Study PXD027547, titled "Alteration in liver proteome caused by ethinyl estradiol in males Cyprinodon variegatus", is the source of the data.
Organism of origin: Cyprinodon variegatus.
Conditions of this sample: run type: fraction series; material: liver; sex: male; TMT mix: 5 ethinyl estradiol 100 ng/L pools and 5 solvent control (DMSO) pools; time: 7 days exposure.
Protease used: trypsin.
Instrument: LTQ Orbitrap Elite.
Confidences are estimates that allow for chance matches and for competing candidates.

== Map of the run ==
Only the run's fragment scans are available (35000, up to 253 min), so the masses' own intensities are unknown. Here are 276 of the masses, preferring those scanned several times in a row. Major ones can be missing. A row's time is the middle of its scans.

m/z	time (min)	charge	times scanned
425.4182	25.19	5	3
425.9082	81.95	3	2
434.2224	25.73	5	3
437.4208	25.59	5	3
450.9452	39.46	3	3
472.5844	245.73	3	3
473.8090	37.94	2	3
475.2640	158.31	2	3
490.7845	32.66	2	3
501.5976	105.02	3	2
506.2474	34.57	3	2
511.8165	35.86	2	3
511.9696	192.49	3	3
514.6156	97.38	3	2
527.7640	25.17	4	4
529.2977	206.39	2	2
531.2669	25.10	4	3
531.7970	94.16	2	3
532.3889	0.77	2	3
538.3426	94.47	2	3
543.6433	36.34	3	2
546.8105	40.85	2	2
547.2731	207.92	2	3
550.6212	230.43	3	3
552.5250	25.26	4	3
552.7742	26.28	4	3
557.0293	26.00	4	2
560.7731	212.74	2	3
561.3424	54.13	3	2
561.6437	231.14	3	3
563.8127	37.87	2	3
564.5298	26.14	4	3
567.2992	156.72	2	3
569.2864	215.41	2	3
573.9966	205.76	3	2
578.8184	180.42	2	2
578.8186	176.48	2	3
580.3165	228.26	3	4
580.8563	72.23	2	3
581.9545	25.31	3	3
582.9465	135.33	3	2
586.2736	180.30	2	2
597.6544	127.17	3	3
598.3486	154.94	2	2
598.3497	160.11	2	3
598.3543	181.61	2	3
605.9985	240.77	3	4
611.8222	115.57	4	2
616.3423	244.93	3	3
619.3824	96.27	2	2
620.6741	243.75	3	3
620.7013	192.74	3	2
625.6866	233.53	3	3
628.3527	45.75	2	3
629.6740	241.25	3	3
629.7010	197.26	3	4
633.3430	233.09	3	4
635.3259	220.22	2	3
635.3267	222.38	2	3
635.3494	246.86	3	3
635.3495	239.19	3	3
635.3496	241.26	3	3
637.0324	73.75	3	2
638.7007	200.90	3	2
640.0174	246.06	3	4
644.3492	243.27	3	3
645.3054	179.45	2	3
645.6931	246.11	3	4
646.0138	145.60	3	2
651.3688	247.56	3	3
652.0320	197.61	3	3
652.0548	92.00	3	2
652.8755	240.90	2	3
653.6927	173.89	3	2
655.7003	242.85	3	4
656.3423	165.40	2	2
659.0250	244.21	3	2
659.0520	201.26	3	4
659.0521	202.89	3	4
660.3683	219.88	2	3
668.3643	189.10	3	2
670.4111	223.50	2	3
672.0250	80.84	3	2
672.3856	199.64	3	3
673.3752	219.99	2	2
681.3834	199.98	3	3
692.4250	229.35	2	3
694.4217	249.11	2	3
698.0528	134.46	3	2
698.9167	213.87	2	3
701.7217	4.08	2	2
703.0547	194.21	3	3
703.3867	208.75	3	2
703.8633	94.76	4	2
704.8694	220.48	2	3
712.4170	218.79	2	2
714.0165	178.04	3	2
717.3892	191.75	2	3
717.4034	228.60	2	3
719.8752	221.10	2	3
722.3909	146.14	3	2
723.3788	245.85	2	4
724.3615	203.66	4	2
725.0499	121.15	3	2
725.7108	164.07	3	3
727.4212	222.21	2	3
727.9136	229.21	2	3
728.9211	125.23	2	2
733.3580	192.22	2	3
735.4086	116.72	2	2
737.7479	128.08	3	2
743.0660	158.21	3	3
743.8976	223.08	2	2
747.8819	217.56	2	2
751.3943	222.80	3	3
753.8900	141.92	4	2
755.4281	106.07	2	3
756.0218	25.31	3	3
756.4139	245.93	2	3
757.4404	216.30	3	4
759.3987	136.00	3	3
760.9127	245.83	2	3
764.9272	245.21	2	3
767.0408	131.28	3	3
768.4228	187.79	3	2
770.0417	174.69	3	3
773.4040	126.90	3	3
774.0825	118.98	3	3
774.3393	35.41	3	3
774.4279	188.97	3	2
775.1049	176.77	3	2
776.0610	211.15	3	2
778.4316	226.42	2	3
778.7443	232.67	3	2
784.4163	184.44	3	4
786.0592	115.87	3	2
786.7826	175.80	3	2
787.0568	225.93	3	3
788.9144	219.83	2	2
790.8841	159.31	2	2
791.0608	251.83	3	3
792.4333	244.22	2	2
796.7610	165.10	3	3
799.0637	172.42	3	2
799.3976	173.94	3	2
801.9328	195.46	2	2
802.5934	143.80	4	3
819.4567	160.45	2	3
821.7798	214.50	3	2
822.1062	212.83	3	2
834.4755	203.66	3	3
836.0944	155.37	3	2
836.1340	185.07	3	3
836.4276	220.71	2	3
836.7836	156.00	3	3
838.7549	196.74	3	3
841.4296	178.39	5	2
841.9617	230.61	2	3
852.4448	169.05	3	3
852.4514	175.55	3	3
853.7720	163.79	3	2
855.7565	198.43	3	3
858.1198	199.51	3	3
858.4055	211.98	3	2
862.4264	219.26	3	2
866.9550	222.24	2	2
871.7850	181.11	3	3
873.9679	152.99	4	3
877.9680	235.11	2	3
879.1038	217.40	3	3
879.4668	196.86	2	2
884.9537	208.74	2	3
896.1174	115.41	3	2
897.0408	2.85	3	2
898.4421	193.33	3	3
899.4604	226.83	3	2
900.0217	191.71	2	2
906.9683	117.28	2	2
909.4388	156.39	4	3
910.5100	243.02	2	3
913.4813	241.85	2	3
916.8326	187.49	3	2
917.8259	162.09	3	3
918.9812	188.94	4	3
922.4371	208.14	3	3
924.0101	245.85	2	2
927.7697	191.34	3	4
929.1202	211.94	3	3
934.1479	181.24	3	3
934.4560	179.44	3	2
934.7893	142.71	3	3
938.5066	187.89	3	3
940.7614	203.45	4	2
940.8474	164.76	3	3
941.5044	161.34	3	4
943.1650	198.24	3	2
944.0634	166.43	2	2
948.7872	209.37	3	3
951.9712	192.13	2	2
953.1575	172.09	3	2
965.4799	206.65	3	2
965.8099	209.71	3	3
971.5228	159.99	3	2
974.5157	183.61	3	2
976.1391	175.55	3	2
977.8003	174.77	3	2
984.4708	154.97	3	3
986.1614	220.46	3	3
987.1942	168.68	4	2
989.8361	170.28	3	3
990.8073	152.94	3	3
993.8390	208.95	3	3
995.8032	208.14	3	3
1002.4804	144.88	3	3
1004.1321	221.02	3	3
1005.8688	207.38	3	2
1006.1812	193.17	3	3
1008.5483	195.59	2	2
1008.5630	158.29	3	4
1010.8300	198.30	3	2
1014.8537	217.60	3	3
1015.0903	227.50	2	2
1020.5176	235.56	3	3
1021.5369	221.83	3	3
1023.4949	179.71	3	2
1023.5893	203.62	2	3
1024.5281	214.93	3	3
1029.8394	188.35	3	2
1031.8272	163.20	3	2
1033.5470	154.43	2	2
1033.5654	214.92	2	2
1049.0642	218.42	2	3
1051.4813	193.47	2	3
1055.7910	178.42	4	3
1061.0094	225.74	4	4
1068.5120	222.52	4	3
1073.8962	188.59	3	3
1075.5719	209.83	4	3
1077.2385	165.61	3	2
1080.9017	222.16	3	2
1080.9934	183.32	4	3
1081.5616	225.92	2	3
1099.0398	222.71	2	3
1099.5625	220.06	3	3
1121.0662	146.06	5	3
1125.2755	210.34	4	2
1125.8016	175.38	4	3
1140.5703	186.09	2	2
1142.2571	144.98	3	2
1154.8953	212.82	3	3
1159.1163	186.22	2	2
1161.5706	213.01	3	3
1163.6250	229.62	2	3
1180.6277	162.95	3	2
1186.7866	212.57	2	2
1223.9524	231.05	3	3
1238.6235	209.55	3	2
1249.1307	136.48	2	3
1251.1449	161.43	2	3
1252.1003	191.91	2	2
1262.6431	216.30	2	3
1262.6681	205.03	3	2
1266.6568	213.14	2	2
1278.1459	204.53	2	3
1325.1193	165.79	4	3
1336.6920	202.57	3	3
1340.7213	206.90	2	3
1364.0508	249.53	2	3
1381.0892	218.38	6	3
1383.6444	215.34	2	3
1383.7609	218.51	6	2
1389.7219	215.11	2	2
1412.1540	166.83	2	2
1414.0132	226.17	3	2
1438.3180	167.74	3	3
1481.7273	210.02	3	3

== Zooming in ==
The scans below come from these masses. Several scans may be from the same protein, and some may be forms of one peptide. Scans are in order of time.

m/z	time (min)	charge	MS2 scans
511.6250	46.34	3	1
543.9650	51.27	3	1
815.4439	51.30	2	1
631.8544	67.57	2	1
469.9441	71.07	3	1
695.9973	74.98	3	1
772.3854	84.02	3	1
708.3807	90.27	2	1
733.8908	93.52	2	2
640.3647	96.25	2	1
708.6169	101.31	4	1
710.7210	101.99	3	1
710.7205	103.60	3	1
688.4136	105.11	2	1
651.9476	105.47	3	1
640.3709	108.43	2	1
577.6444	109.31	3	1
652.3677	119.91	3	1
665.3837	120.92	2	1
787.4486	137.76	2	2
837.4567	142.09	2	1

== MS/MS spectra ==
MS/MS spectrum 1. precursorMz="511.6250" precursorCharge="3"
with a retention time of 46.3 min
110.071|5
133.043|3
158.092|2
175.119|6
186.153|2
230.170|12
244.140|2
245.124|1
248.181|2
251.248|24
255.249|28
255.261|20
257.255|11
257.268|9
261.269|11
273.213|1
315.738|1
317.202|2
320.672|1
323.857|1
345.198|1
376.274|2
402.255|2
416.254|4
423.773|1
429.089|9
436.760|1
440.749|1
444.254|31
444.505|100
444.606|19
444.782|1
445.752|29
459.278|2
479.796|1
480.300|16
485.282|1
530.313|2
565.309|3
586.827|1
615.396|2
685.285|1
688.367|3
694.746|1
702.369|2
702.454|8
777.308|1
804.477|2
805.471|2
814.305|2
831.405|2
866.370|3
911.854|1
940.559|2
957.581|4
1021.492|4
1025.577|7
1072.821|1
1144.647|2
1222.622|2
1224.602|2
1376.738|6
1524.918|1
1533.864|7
Possible sequences:
#1 (tmt)-K(tmt)DEHGFVSR, 90%
From: Heat shock protein beta-1 (A0A3Q2E645)
Peak assignments: 110.071 [H immonium], 158.092 [y1-NH3], 175.119 [y1], 230.170 [whole tag], 244.140 [y2-H2O], 245.124 [y2-NH3], 416.254 [b3++], 565.309 [y5], 586.827 [b6++], 702.369 [y6], 702.454 [b2], 831.405 [y7], 1025.577 [b5]

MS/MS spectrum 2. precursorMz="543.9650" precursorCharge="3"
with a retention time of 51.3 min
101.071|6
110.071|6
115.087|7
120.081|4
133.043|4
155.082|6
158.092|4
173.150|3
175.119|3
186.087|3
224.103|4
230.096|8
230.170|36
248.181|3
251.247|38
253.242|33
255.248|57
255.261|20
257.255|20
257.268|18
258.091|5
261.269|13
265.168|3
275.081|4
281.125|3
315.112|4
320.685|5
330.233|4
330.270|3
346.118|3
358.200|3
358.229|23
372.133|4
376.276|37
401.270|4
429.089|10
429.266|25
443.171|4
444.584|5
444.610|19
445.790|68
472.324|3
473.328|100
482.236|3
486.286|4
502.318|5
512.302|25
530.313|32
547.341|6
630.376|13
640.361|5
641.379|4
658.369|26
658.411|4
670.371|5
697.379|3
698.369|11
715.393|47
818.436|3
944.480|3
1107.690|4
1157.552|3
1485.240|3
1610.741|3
Possible sequences:
#1 (tmt)-QATQGPC(cam)NAPK(tmt), 99%
From: Enoyl-CoA delta isomerase 2 (A0A3Q2DEZ3)
Peak assignments: 101.071 [Q immonium], 133.043 [C(cam) immonium], 155.082 [int GP], 158.092 [int QG-CO], 186.087 [int QG], 230.096 [int PC(cam)-CO], 230.170 [whole tag], 258.091 [int PC(cam)], 275.081 [int C(cam)N], 315.112 [int GPC(cam)], 330.233 [a1], 346.118 [int C(cam)NA], 358.229 [b1], 372.133 [int PC(cam)N], 376.276 [y1], 401.270 [a2], 429.266 [b2], 443.171 [int QGPC(cam)], 473.328 [y2], 502.318 [a3], 512.302 [b3-H2O], 530.313 [b3], 630.376 [a4], 640.361 [b4-H2O], 641.379 [y4-NH3], 658.369 [b4], 658.411 [y4], 697.379 [b5-H2O], 698.369 [b5-NH3], 715.393 [b5], 818.436 [y5], 1157.552 [b9]

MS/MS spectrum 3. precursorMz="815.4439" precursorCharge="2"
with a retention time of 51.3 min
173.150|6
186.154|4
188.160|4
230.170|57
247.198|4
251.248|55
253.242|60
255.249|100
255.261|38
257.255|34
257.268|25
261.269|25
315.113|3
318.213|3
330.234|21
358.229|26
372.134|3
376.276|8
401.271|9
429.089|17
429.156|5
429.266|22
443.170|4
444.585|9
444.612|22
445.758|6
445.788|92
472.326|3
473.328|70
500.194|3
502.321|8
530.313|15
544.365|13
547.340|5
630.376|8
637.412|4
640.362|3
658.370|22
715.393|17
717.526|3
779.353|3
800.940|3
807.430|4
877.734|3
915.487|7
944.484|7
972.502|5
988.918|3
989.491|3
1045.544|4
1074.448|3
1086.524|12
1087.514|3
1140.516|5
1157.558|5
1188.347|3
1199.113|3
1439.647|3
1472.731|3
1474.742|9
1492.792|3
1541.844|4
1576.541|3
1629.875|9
Same neutral mass as scan 2, at another charge and at about the same time. Recurring here: that scan's b1, b2, b3, b4, b5, b9, y1 and y2.
Possible sequences:
#1 (tmt)-QATQGPC(cam)NAPK(tmt), 99%
From: Enoyl-CoA delta isomerase 2 (A0A3Q2DEZ3)
Peak assignments: 230.170 [whole tag], 315.113 [int GPC(cam)], 330.234 [a1], 358.229 [b1], 372.134 [int PC(cam)N], 376.276 [y1], 401.271 [a2], 429.156 [int GPC(cam)N], 429.266 [b2], 443.170 [int QGPC(cam)], 473.328 [y2], 502.321 [a3], 530.313 [b3], 544.365 [y3], 630.376 [a4], 640.362 [b4-H2O], 658.370 [b4], 715.393 [b5], 915.487 [y6], 1086.524 [b8], 1157.558 [b9], 1629.875 [parent]

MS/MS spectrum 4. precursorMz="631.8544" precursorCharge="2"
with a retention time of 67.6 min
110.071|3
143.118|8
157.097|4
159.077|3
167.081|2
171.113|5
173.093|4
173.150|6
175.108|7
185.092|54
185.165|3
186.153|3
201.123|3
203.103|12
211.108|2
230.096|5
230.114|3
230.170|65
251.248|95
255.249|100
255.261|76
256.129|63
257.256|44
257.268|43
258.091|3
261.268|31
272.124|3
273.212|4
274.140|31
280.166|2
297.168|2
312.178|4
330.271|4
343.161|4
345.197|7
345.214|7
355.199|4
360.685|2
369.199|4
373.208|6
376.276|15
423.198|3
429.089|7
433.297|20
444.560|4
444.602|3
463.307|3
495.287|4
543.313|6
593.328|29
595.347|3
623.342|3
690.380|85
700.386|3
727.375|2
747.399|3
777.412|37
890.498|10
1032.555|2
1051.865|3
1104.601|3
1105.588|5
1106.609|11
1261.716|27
Possible sequences:
#1 TTAVLSPC(cam)GK(tmt), 99%
From: Very long-chain specific acyl-CoA dehydrogenase, mitochondrial (A0A3Q2CGW1)
Peak assignments: 175.108 [a2], 185.092 [b2-H2O], 203.103 [b2], 230.170 [whole tag], 256.129 [b3-H2O], 274.140 [b3], 345.214 [a4], 355.199 [b4-H2O], 373.208 [b4], 376.276 [y1], 433.297 [y2], 495.287 [y7++], 593.328 [y3], 623.342 [parent-NH3++], 690.380 [y4], 777.412 [y5], 890.498 [y6]

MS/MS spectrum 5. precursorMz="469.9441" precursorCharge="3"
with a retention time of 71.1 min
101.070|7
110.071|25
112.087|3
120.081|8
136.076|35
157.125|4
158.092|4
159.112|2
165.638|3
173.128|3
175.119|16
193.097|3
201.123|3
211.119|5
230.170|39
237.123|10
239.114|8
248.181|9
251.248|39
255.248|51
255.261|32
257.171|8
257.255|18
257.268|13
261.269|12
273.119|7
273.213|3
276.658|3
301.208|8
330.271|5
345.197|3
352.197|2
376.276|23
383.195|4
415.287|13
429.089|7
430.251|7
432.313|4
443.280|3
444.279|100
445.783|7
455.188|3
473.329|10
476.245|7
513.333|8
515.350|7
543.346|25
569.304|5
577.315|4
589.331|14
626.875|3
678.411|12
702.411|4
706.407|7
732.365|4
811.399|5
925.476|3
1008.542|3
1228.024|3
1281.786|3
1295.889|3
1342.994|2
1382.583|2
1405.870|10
Possible sequences:
#1 K(tmt)GQYILSVDR, 90%
From: Kynurenine 3-monooxygenase (KMO, A0A3Q2CHD3)
Peak assignments: 101.070 [Q immonium], 112.087 [R-NH3 immonium], 136.076 [Y immonium], 158.092 [y1-NH3], 175.119 [y1], 230.170 [whole tag], 273.119 [y2-NH3], 330.271 [a1], 345.197 [b4-NH3++], 415.287 [b2], 476.245 [y4], 515.350 [a3], 543.346 [b3], 589.331 [y5], 678.411 [a4], 702.411 [y6], 706.407 [b4]

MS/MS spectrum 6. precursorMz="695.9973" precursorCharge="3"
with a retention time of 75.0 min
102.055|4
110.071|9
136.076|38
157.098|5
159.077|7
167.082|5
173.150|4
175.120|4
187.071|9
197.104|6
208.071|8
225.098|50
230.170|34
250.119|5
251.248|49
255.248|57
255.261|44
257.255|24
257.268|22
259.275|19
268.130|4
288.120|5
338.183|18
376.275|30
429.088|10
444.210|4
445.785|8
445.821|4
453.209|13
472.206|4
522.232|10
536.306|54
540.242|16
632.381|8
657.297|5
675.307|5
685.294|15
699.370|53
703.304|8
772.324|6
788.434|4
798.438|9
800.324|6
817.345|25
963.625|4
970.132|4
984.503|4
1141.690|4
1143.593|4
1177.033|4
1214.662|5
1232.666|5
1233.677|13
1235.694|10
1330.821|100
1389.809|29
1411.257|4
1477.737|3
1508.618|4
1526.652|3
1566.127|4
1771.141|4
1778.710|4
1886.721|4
Possible sequences:
#1 SHIDSYNPSTGEVYC(cam)K(tmt), 99%
From: Aldehyde dehydrogenase 8 family, member A1 (A0A3Q2C7C0)
Peak assignments: 102.055 [E immonium], 110.071 [H immonium], 136.076 [Y immonium], 197.104 [a2], 225.098 [b2], 230.170 [whole tag], 288.120 [int TGE], 338.183 [b3], 376.275 [y1], 453.209 [b4], 472.206 [int PSTGE], 522.232 [b5-H2O], 536.306 [y2], 540.242 [b5], 675.307 [a6], 685.294 [b6-H2O], 699.370 [y3], 703.304 [b6], 798.438 [y4], 800.324 [b7-NH3], 817.345 [b7], 984.503 [y6]

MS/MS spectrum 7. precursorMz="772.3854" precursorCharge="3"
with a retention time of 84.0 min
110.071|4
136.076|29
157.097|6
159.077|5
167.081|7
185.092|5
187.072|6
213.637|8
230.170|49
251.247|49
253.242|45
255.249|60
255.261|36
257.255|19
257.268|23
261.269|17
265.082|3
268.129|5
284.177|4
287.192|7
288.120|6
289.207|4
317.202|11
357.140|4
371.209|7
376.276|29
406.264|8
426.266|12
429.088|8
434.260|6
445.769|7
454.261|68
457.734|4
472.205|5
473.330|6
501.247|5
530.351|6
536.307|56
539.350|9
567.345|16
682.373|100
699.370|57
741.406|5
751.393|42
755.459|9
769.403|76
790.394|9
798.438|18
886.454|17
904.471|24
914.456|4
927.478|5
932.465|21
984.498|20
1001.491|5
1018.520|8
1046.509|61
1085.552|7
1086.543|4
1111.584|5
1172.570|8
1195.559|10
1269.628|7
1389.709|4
Compared with scan 6, this peptide measures about 229.16 Da heavier. Shared peaks include that scan's y1, y2, y3, y4 and y6. Moved by the same mass: that scan's b2 to 454.261, b3 to 567.345, b4 to 682.373, b5 to 769.403, b6 to 932.465.
Possible sequences:
#1 (tmt)-SHIDSYNPSTGEVYC(cam)K(tmt), 99%
From: Aldehyde dehydrogenase 8 family, member A1 (A0A3Q2C7C0)
Peak assignments: 110.071 [H immonium], 136.076 [Y immonium], 157.097 [int PS-CO], 159.077 [int TG], 167.081 [int PS-H2O], 185.092 [int PS], 187.072 [int GE], 230.170 [whole tag], 284.177 [b3++], 288.120 [int TGE], 289.207 [a1], 317.202 [b1], 376.276 [y1], 426.266 [a2], 454.261 [b2], 457.734 [b6-H2O++], 472.205 [int PSTGE], 536.307 [y2], 539.350 [a3], 567.345 [b3], 682.373 [b4], 699.370 [y3], 741.406 [a5], 751.393 [b5-H2O], 769.403 [b5], 798.438 [y4], 904.471 [a6], 914.456 [b6-H2O], 927.478 [y5], 932.465 [b6], 984.498 [y6], 1018.520 [a7], 1046.509 [b7], 1085.552 [y7], 1269.628 [y9]

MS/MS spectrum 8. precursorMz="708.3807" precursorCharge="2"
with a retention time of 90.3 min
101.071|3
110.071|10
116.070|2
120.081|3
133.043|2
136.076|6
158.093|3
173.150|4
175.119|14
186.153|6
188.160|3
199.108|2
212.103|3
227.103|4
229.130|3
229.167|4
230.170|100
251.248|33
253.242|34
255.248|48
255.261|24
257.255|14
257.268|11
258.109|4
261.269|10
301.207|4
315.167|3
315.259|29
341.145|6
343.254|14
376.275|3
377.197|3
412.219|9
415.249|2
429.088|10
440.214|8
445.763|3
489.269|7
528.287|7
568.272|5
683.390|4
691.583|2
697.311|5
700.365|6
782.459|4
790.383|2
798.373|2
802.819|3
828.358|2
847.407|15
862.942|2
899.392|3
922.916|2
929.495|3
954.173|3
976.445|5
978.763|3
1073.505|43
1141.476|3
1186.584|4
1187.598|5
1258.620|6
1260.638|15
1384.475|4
Possible sequences:
#1 (tmt)-IPEGGVQEMAR, 99%
From: Enoyl-CoA delta isomerase 2 (A0A3Q2DEZ3)
Peak assignments: 101.071 [Q immonium], 158.093 [y1-NH3], 175.119 [y1], 229.130 [y2-NH3], 230.170 [whole tag], 315.259 [a1], 341.145 [int PEGG], 343.254 [b1], 377.197 [y3], 440.214 [int PEGGV], 568.272 [int PEGGVQ], 683.390 [b5], 782.459 [b6], 790.383 [y7], 847.407 [y8], 976.445 [y9], 1073.505 [y10]

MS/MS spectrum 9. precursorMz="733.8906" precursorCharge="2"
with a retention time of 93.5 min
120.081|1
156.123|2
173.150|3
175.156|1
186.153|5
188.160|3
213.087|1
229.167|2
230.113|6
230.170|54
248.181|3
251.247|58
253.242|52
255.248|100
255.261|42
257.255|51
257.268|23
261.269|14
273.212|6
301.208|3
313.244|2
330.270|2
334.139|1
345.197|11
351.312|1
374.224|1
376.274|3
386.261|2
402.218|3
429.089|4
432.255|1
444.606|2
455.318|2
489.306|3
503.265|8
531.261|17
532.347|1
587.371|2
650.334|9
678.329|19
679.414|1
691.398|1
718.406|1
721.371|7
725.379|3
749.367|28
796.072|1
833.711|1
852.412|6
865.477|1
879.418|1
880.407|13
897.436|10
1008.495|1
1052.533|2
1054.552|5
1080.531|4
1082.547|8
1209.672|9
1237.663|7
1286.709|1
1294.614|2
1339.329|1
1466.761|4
Possible sequences:
#1 (tmt)-DGEFAMK(tmt)PN, 99%
From: Kynurenine 3-monooxygenase (KMO, A0A3Q2CHD3)
Peak assignments: 120.081 [F immonium], 213.087 [y2-NH3], 230.113 [y2], 230.170 [whole tag], 345.197 [b1], 374.224 [a2], 402.218 [b2], 503.265 [a3], 531.261 [b3], 587.371 [y3], 650.334 [a4], 678.329 [b4], 718.406 [y4], 721.371 [a5], 725.379 [parent-NH3++], 749.367 [b5], 852.412 [a6], 880.407 [b6], 1209.672 [a7], 1237.663 [b7], 1466.761 [parent]

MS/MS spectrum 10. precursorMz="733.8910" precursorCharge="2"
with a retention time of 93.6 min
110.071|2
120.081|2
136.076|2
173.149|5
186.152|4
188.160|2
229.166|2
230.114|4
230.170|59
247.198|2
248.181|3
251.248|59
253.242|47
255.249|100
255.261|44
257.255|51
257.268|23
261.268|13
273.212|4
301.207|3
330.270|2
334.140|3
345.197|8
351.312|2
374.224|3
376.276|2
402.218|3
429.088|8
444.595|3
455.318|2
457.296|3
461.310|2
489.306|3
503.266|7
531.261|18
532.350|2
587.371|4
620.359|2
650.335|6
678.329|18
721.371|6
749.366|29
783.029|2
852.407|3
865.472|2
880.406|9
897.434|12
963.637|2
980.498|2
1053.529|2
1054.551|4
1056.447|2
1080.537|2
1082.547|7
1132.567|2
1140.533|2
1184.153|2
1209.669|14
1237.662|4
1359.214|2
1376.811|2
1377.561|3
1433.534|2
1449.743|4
The same precursor as scan 9 and at about the same time. Shared peaks include scan 9's b2, b3, b4, b5, b6, b7, y2 and y3.
Possible sequences:
#1 (tmt)-DGEFAMK(tmt)PN, 99%
From: Kynurenine 3-monooxygenase (KMO, A0A3Q2CHD3)
Peak assignments: 120.081 [F immonium], 230.114 [y2], 230.170 [whole tag], 345.197 [b1], 374.224 [a2], 402.218 [b2], 503.266 [a3], 531.261 [b3], 587.371 [y3], 650.335 [a4], 678.329 [b4], 721.371 [a5], 749.366 [b5], 852.407 [a6], 880.406 [b6], 1209.669 [a7], 1237.662 [b7]

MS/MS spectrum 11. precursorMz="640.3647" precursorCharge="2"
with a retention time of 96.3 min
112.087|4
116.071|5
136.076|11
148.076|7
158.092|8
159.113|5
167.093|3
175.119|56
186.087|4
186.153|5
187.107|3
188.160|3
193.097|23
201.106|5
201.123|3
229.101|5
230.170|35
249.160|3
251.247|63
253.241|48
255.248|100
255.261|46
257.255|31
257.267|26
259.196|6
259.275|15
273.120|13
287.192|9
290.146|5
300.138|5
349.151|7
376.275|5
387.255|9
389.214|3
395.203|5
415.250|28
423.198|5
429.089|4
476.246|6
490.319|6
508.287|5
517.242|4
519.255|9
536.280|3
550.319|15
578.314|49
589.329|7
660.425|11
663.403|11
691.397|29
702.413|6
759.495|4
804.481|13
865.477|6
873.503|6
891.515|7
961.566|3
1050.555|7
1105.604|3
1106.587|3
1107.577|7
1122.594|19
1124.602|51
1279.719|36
Compared with scan 5, this peptide measures about 128.10 Da lighter. The peaks in common include scan 5's y1, y4, y5 and y6. Moved by the same mass: that scan's b2 to 287.192 (b1 here), b3 to 415.250 (b2 here), b4 to 578.314 (b3 here).
Possible sequences:
#1 (tmt)-GQYILSVDR, 99%
From: Kynurenine 3-monooxygenase (KMO, A0A3Q2CHD3)
Peak assignments: 112.087 [R-NH3 immonium], 136.076 [Y immonium], 158.092 [y1-NH3], 175.119 [y1], 230.170 [whole tag], 259.196 [a1], 273.120 [y2-NH3], 287.192 [b1], 290.146 [y2], 387.255 [a2], 389.214 [y3], 415.250 [b2], 476.246 [y4], 550.319 [a3], 578.314 [b3], 589.329 [y5], 663.403 [a4], 691.397 [b4], 702.413 [y6], 804.481 [b5], 865.477 [y7], 873.503 [b6-H2O], 891.515 [b6], 1105.604 [b8], 1279.719 [parent]

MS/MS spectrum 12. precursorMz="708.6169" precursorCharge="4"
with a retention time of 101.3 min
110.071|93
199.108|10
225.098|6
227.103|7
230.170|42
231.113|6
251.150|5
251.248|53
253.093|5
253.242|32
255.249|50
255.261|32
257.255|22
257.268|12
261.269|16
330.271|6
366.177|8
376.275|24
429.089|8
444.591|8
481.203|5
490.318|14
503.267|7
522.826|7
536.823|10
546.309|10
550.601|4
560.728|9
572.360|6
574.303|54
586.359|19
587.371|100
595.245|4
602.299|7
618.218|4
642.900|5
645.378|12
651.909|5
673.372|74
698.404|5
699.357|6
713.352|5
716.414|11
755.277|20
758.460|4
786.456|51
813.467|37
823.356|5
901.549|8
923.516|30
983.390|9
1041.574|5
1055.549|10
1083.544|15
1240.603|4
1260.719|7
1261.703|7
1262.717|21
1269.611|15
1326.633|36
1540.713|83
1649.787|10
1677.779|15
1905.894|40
Possible sequences:
#1 (tmt)-SEGAVIHC(cam)GEGVDHLDLPEPNK(tmt), 99%
From: Aldehyde dehydrogenase 8 family, member A1 (A0A3Q2C7C0)
Peak assignments: 110.071 [H immonium], 199.108 [int PE-CO], 225.098 [int DH-CO], 227.103 [int PE], 230.170 [whole tag], 251.150 [int IH], 253.093 [int DH], 366.177 [int DHL], 376.275 [y1], 481.203 [int DHLD], 490.318 [y2], 503.267 [b3], 546.309 [a4], 574.303 [b4], 587.371 [y3], 645.378 [a5], 673.372 [b5], 698.404 [y4-H2O], 713.352 [b12++], 716.414 [y4], 758.460 [a6], 786.456 [b6], 813.467 [y5], 923.516 [b7], 1041.574 [y7], 1055.549 [a8], 1083.544 [b8], 1269.611 [b10], 1326.633 [b11], 1540.713 [b13], 1649.787 [a14], 1677.779 [b14], 1905.894 [b16]

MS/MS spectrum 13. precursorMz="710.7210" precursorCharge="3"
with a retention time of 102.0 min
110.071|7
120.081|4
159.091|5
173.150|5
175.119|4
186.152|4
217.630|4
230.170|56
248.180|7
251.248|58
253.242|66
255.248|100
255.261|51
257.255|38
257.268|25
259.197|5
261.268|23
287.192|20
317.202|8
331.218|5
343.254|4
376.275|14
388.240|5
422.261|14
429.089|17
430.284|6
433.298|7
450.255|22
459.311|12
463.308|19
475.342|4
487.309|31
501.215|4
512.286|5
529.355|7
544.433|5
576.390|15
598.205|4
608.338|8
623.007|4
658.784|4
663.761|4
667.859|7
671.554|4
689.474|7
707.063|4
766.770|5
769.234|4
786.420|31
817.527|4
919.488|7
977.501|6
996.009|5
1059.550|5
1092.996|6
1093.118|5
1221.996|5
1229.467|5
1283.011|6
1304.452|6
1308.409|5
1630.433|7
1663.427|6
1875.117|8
Possible sequences:
#1 (tmt)-TGVPSDPSNNN(deam)GALISK(tmt), 65%
#2 (tmt)-TGVPSDPSN(deam)NNGALISK(tmt), 15%
#3 (tmt)-TGVPSDPSNN(deam)NGALISK(tmt), 10%
From: Aldehyde dehydrogenase 8 family, member A1 (A0A3Q2C7C0)
Peak assignments, assuming the first: 230.170 [whole tag], 331.218 [b1], 376.275 [y1], 388.240 [b2], 459.311 [a3], 463.308 [y2], 487.309 [b3], 576.390 [y3], 689.474 [y4], 786.420 [b6], 817.527 [y6]

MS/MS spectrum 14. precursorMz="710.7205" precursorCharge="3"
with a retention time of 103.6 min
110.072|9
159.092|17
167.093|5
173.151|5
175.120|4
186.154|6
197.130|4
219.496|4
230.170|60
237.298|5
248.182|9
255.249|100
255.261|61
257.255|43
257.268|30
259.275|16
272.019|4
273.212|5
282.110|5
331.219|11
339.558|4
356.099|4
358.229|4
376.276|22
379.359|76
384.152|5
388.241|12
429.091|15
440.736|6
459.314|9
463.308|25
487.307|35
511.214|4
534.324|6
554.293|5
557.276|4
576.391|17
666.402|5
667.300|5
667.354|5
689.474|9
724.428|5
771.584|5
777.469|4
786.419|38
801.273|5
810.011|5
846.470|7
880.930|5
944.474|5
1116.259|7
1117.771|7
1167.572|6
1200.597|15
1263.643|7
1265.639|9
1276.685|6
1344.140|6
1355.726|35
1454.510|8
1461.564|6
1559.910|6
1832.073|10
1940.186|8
Possible sequences:
#1 (tmt)-TGVPSDPSNNN(deam)GALISK(tmt), 60%
#2 (tmt)-TGVPSDPSNN(deam)NGALISK(tmt), 15%
#3 (tmt)-TGVPSDPSN(deam)NNGALISK(tmt), 15%
From: Aldehyde dehydrogenase 8 family, member A1 (A0A3Q2C7C0)
Peak assignments, assuming the first: 230.170 [whole tag], 331.219 [b1], 376.276 [y1], 388.241 [b2], 459.314 [a3], 463.308 [y2], 487.307 [b3], 576.391 [y3], 689.474 [y4], 786.419 [b6]

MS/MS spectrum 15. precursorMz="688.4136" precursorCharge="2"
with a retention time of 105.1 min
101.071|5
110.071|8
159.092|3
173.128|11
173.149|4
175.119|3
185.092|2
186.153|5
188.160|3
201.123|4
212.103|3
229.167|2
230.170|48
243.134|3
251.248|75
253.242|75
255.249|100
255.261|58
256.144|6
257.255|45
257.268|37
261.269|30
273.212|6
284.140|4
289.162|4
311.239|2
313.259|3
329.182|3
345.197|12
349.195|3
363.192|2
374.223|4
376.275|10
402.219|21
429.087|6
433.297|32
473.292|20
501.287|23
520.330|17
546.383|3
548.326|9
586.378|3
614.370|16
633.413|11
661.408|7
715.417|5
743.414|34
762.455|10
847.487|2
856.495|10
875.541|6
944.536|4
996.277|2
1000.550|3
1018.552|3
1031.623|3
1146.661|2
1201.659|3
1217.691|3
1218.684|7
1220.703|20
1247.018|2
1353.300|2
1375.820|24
Possible sequences:
#1 (tmt)-DGVLEISGK(tmt), 99%
From: Heat shock protein beta-1 (A0A3Q2E645)
Peak assignments: 230.170 [whole tag], 345.197 [b1], 374.223 [a2], 376.275 [y1], 402.219 [b2], 433.297 [y2], 473.292 [a3], 501.287 [b3], 520.330 [y3], 586.378 [a4], 614.370 [b4], 633.413 [y4], 715.417 [a5], 743.414 [b5], 762.455 [y5], 856.495 [b6], 875.541 [y6], 1000.550 [b8], 1031.623 [y8], 1375.820 [parent]

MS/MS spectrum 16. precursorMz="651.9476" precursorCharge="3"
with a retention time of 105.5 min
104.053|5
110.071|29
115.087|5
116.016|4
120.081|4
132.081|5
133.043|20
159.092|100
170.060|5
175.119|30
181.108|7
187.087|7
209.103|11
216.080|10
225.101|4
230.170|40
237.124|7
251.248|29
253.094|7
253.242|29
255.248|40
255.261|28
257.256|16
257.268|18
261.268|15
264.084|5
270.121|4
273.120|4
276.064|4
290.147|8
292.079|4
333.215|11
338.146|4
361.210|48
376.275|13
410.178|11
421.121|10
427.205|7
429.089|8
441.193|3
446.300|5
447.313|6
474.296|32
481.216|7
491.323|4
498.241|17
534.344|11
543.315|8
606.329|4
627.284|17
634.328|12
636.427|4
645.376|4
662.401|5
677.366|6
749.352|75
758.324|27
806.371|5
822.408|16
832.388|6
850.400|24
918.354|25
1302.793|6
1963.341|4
Possible sequences:
#1 (tmt)-MLC(cam)DTWC(cam)MEAHDR, 99%
From: Very long-chain specific acyl-CoA dehydrogenase, mitochondrial (A0A3Q2CGW1)
Peak assignments: 104.053 [M immonium], 110.071 [H immonium], 133.043 [C(cam) immonium], 159.092 [W immonium], 175.119 [y1], 181.108 [int AH-CO], 209.103 [int AH], 230.170 [whole tag], 253.094 [int HD], 264.084 [int C(cam)M-CO], 273.120 [y2-NH3], 276.064 [int C(cam)D], 290.147 [y2], 292.079 [int C(cam)M], 333.215 [a1], 338.146 [int EAH], 361.210 [b1], 410.178 [y3-NH3], 421.121 [int C(cam)ME], 427.205 [y3], 446.300 [a2], 474.296 [b2], 481.216 [y4-NH3], 498.241 [y4], 606.329 [a3], 627.284 [y5], 634.328 [b3], 749.352 [b4], 758.324 [y6], 822.408 [a5], 832.388 [b5-H2O], 850.400 [b5], 918.354 [y7]

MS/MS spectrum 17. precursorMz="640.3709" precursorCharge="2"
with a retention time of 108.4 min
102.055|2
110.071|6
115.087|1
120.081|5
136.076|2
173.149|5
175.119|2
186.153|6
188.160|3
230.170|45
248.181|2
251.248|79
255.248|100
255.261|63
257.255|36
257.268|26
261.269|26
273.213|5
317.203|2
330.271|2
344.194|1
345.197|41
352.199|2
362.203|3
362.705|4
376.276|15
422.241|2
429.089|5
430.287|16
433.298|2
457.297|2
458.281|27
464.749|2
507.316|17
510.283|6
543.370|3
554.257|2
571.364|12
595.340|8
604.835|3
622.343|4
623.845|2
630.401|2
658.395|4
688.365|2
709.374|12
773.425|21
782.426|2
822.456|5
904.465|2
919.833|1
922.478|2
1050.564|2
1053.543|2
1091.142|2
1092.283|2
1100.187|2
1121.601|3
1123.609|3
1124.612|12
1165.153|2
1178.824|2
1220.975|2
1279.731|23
Possible sequences:
#1 (tmt)-DIISDMK(tmt), 90%
From: Cofilin-2-like (A0A3Q2D7M3)
Peak assignments: 230.170 [whole tag], 317.203 [a1], 345.197 [b1], 376.276 [y1], 430.287 [a2], 458.281 [b2], 507.316 [y2], 543.370 [a3], 571.364 [b3], 622.343 [y3], 630.401 [a4], 658.395 [b4], 709.374 [y4], 773.425 [b5], 822.456 [y5], 904.465 [b6], 1279.731 [parent]

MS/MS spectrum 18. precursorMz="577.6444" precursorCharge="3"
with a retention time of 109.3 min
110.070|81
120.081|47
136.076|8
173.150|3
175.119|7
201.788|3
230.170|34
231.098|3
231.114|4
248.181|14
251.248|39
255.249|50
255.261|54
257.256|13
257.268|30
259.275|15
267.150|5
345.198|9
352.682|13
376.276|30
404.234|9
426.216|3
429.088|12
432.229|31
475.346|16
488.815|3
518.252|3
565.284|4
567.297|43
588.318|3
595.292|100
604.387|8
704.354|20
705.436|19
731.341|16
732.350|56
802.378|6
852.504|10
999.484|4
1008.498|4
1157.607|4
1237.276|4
Possible sequences:
#1 (tmt)-DSYHFFTEVK(tmt), 99%
From: Aldehyde dehydrogenase 8 family, member A1 (A0A3Q2C7C0)
Peak assignments: 110.070 [H immonium], 120.081 [F immonium], 136.076 [Y immonium], 230.170 [whole tag], 231.098 [int TE], 345.198 [b1], 376.276 [y1], 404.234 [a2], 432.229 [b2], 475.346 [y2], 567.297 [a3], 595.292 [b3], 604.387 [y3], 704.354 [a4], 705.436 [y4], 732.350 [b4], 852.504 [y5]

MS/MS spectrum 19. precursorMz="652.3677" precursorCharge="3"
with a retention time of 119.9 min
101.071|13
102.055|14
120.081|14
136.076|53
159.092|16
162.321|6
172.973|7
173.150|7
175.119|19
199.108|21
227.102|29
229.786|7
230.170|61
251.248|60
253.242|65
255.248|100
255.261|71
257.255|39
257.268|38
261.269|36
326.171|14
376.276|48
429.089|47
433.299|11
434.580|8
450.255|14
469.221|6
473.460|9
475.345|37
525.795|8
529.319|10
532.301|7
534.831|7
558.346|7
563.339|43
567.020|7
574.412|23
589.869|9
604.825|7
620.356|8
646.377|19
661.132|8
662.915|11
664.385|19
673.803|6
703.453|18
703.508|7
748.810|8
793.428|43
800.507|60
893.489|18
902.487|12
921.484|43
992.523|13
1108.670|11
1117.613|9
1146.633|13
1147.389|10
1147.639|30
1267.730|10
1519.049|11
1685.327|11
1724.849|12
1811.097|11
Possible sequences:
#1 (tmt)-GYLTEQAYPEVVK(tmt), 99%
From: Serine/threonine protein phosphatase 2A regulatory subunit (A0A3Q2CTA5)
Peak assignments: 101.071 [Q immonium], 102.055 [E immonium], 136.076 [Y immonium], 230.170 [whole tag], 326.171 [int PEV], 376.276 [y1], 450.255 [b2], 475.345 [y2], 563.339 [b3], 574.412 [y3], 664.385 [b4], 703.453 [y4], 793.428 [b5], 800.507 [y5], 893.489 [a6], 921.484 [b6], 992.523 [b7]

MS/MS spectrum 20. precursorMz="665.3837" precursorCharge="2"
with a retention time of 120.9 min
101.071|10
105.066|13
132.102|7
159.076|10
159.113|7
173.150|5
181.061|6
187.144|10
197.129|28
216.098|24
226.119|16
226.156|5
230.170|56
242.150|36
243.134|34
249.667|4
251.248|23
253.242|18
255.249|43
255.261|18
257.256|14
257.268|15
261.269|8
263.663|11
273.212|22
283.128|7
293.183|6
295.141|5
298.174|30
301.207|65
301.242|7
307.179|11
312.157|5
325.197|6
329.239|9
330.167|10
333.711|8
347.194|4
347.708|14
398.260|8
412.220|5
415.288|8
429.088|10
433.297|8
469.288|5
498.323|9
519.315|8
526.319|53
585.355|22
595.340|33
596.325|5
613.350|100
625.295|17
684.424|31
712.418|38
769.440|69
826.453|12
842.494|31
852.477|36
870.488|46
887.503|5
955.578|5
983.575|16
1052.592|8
Possible sequences:
#1 (tmt)-APQSVGTLSQI, 99%
From: Kynurenine 3-monooxygenase (KMO, A0A3Q2CHD3)
Peak assignments: 101.071 [Q immonium], 132.102 [y1], 159.076 [int GT], 216.098 [int QS], 226.119 [int PQ], 230.170 [whole tag], 242.150 [y2-H2O], 243.134 [y2-NH3], 273.212 [a1], 301.207 [b1], 330.167 [y3-NH3], 347.194 [y3], 398.260 [b2], 412.220 [int PQSV], 498.323 [a3], 526.319 [b3], 585.355 [a4], 595.340 [b4-H2O], 596.325 [b4-NH3], 613.350 [b4], 684.424 [a5], 712.418 [b5], 769.440 [b6], 842.494 [a7], 852.477 [b7-H2O], 870.488 [b7], 955.578 [a8], 983.575 [b8], 1052.592 [b9-H2O]

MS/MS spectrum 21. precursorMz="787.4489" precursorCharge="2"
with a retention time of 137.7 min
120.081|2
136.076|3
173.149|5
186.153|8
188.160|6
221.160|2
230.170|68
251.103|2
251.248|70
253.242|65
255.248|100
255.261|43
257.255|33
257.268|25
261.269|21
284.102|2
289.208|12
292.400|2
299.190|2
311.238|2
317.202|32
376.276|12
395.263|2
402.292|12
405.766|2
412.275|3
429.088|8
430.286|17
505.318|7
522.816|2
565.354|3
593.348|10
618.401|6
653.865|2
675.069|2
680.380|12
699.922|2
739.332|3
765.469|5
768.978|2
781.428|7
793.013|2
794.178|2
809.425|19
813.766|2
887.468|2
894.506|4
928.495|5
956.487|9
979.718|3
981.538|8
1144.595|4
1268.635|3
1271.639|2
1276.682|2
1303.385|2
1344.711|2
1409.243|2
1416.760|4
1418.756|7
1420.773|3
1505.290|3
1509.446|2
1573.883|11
Possible sequences:
#1 (tmt)-SIYSEFLEK(tmt), 99%
From: Aldehyde dehydrogenase 8 family, member A1 (A0A3Q2C7C0)
Peak assignments: 120.081 [F immonium], 136.076 [Y immonium], 230.170 [whole tag], 289.208 [a1], 317.202 [b1], 376.276 [y1], 402.292 [a2], 412.275 [b2-H2O], 430.286 [b2], 505.318 [y2], 565.354 [a3], 593.348 [b3], 618.401 [y3], 680.380 [b4], 765.469 [y4], 781.428 [a5], 809.425 [b5], 894.506 [y5], 928.495 [a6], 956.487 [b6], 981.538 [y6], 1144.595 [y7], 1573.883 [parent]

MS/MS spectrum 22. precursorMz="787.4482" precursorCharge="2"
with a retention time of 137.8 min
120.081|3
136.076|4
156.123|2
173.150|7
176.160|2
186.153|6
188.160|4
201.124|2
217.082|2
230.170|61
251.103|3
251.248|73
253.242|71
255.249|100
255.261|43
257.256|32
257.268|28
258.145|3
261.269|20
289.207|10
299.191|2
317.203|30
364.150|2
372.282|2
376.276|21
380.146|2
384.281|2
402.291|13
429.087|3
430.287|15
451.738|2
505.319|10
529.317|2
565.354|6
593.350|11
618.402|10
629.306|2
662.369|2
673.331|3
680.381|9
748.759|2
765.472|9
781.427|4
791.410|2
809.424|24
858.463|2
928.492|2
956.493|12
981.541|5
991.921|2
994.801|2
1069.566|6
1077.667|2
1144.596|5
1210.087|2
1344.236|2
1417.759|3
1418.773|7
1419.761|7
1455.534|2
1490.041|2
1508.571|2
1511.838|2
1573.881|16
Same precursor as scan 21 and at about the same time. Recurring here: that scan's b4, b5, b6, y1, y2, y3, y4 and y6.
Possible sequences:
#1 (tmt)-SIYSEFLEK(tmt), 99%
From: Aldehyde dehydrogenase 8 family, member A1 (A0A3Q2C7C0)
Peak assignments: 120.081 [F immonium], 136.076 [Y immonium], 230.170 [whole tag], 289.207 [a1], 317.203 [b1], 364.150 [int SEF], 376.276 [y1], 380.146 [int YSE], 402.291 [a2], 430.287 [b2], 505.319 [y2], 565.354 [a3], 593.350 [b3], 618.402 [y3], 662.369 [b4-H2O], 680.381 [b4], 765.472 [y4], 781.427 [a5], 791.410 [b5-H2O], 809.424 [b5], 928.492 [a6], 956.493 [b6], 981.541 [y6], 1573.881 [parent]

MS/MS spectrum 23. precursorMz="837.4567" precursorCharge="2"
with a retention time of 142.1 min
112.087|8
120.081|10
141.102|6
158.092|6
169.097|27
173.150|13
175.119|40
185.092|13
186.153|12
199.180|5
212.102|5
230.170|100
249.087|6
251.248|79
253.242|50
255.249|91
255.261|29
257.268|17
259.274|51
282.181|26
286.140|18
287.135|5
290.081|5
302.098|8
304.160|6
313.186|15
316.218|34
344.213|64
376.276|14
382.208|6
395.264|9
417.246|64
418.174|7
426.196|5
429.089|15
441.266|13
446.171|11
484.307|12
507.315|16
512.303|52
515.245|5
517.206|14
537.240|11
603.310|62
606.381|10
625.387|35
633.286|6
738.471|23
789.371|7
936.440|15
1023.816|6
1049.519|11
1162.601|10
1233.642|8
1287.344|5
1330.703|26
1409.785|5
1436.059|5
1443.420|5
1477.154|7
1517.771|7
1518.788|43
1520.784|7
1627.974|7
Possible sequences:
#1 (tmt)-NPAIIFADADLER, 99%
From: Aldehyde dehydrogenase 8 family, member A1 (A0A3Q2C7C0)
Peak assignments: 112.087 [R-NH3 immonium], 120.081 [F immonium], 158.092 [y1-NH3], 175.119 [y1], 230.170 [whole tag], 282.181 [int PAI], 287.135 [y2-NH3], 302.098 [int DAD], 304.160 [y2], 316.218 [a1], 344.213 [b1], 395.264 [int PAII], 417.246 [y3], 441.266 [b2], 484.307 [a3], 512.303 [b3], 515.245 [y4-NH3], 603.310 [y5], 625.387 [b4], 738.471 [b5], 789.371 [y7], 936.440 [y8], 1049.519 [y9], 1162.601 [y10], 1233.642 [y11], 1330.703 [y12]

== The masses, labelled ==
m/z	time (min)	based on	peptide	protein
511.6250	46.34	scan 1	(tmt)-K(tmt)DEHGFVSR	Heat shock protein beta-1 (A0A3Q2E645)
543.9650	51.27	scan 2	(tmt)-QATQGPC(cam)NAPK(tmt)	Enoyl-CoA delta isomerase 2 (A0A3Q2DEZ3)
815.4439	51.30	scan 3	(tmt)-QATQGPC(cam)NAPK(tmt)	Enoyl-CoA delta isomerase 2 (A0A3Q2DEZ3)
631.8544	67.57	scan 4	TTAVLSPC(cam)GK(tmt)	Very long-chain specific acyl-CoA dehydrogenase, mitochondrial (A0A3Q2CGW1)
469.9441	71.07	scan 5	K(tmt)GQYILSVDR	KMO
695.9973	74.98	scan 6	SHIDSYNPSTGEVYC(cam)K(tmt)	Aldehyde dehydrogenase 8 family, member A1 (A0A3Q2C7C0)
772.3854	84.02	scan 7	(tmt)-SHIDSYNPSTGEVYC(cam)K(tmt)	Aldehyde dehydrogenase 8 family, member A1 (A0A3Q2C7C0)
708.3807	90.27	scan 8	(tmt)-IPEGGVQEMAR	Enoyl-CoA delta isomerase 2 (A0A3Q2DEZ3)
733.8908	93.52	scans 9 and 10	(tmt)-DGEFAMK(tmt)PN	KMO
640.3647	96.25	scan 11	(tmt)-GQYILSVDR	KMO
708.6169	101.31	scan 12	(tmt)-SEGAVIHC(cam)GEGVDHLDLPEPNK(tmt)	Aldehyde dehydrogenase 8 family, member A1 (A0A3Q2C7C0)
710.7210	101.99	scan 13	(tmt)-TGVPSDPSNNN(deam)GALISK(tmt) (uncertain)	Aldehyde dehydrogenase 8 family, member A1 (A0A3Q2C7C0)
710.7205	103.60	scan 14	(tmt)-TGVPSDPSNNN(deam)GALISK(tmt) (uncertain)	Aldehyde dehydrogenase 8 family, member A1 (A0A3Q2C7C0)
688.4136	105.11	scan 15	(tmt)-DGVLEISGK(tmt)	Heat shock protein beta-1 (A0A3Q2E645)
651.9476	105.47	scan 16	(tmt)-MLC(cam)DTWC(cam)MEAHDR	Very long-chain specific acyl-CoA dehydrogenase, mitochondrial (A0A3Q2CGW1)
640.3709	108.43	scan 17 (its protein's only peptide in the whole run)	(tmt)-DIISDMK(tmt)	Cofilin-2-like (A0A3Q2D7M3) (rests on one peptide)
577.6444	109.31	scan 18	(tmt)-DSYHFFTEVK(tmt)	Aldehyde dehydrogenase 8 family, member A1 (A0A3Q2C7C0)
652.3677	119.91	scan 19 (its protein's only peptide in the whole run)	(tmt)-GYLTEQAYPEVVK(tmt)	Serine/threonine protein phosphatase 2A regulatory subunit (A0A3Q2CTA5) (rests on one peptide)
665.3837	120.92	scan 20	(tmt)-APQSVGTLSQI	KMO
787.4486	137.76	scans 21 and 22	(tmt)-SIYSEFLEK(tmt)	Aldehyde dehydrogenase 8 family, member A1 (A0A3Q2C7C0)
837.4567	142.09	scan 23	(tmt)-NPAIIFADADLER	Aldehyde dehydrogenase 8 family, member A1 (A0A3Q2C7C0)

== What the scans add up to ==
- Scans 1 and 15: 2 peptides of Heat shock protein beta-1 (A0A3Q2E645). These scans cover residues 123-131 and 136-144 of its 200 residues.
- Scans 2, 3 and 8: 2 peptides of Enoyl-CoA delta isomerase 2 (A0A3Q2DEZ3). These scans cover residues 73-83 and 211-221 of its 397 residues.
- Scans 4 and 16: 2 peptides of Very long-chain specific acyl-CoA dehydrogenase, mitochondrial (A0A3Q2CGW1). These scans cover residues 234-243 and 605-617 of its 658 residues.
- Scans 5, 9, 10, 11 and 20: 4 peptides of Kynurenine 3-monooxygenase (KMO, A0A3Q2CHD3). These scans cover residues 105-114, 206-214 and 470-480 of its 480 residues.
- Scans 6, 7, 12, 13, 14, 18, 21, 22 and 23: 6 peptides of Aldehyde dehydrogenase 8 family, member A1 (A0A3Q2C7C0). These scans cover residues 23-38, 237-249, 277-285, 295-311, 326-347 and 451-460 of its 466 residues.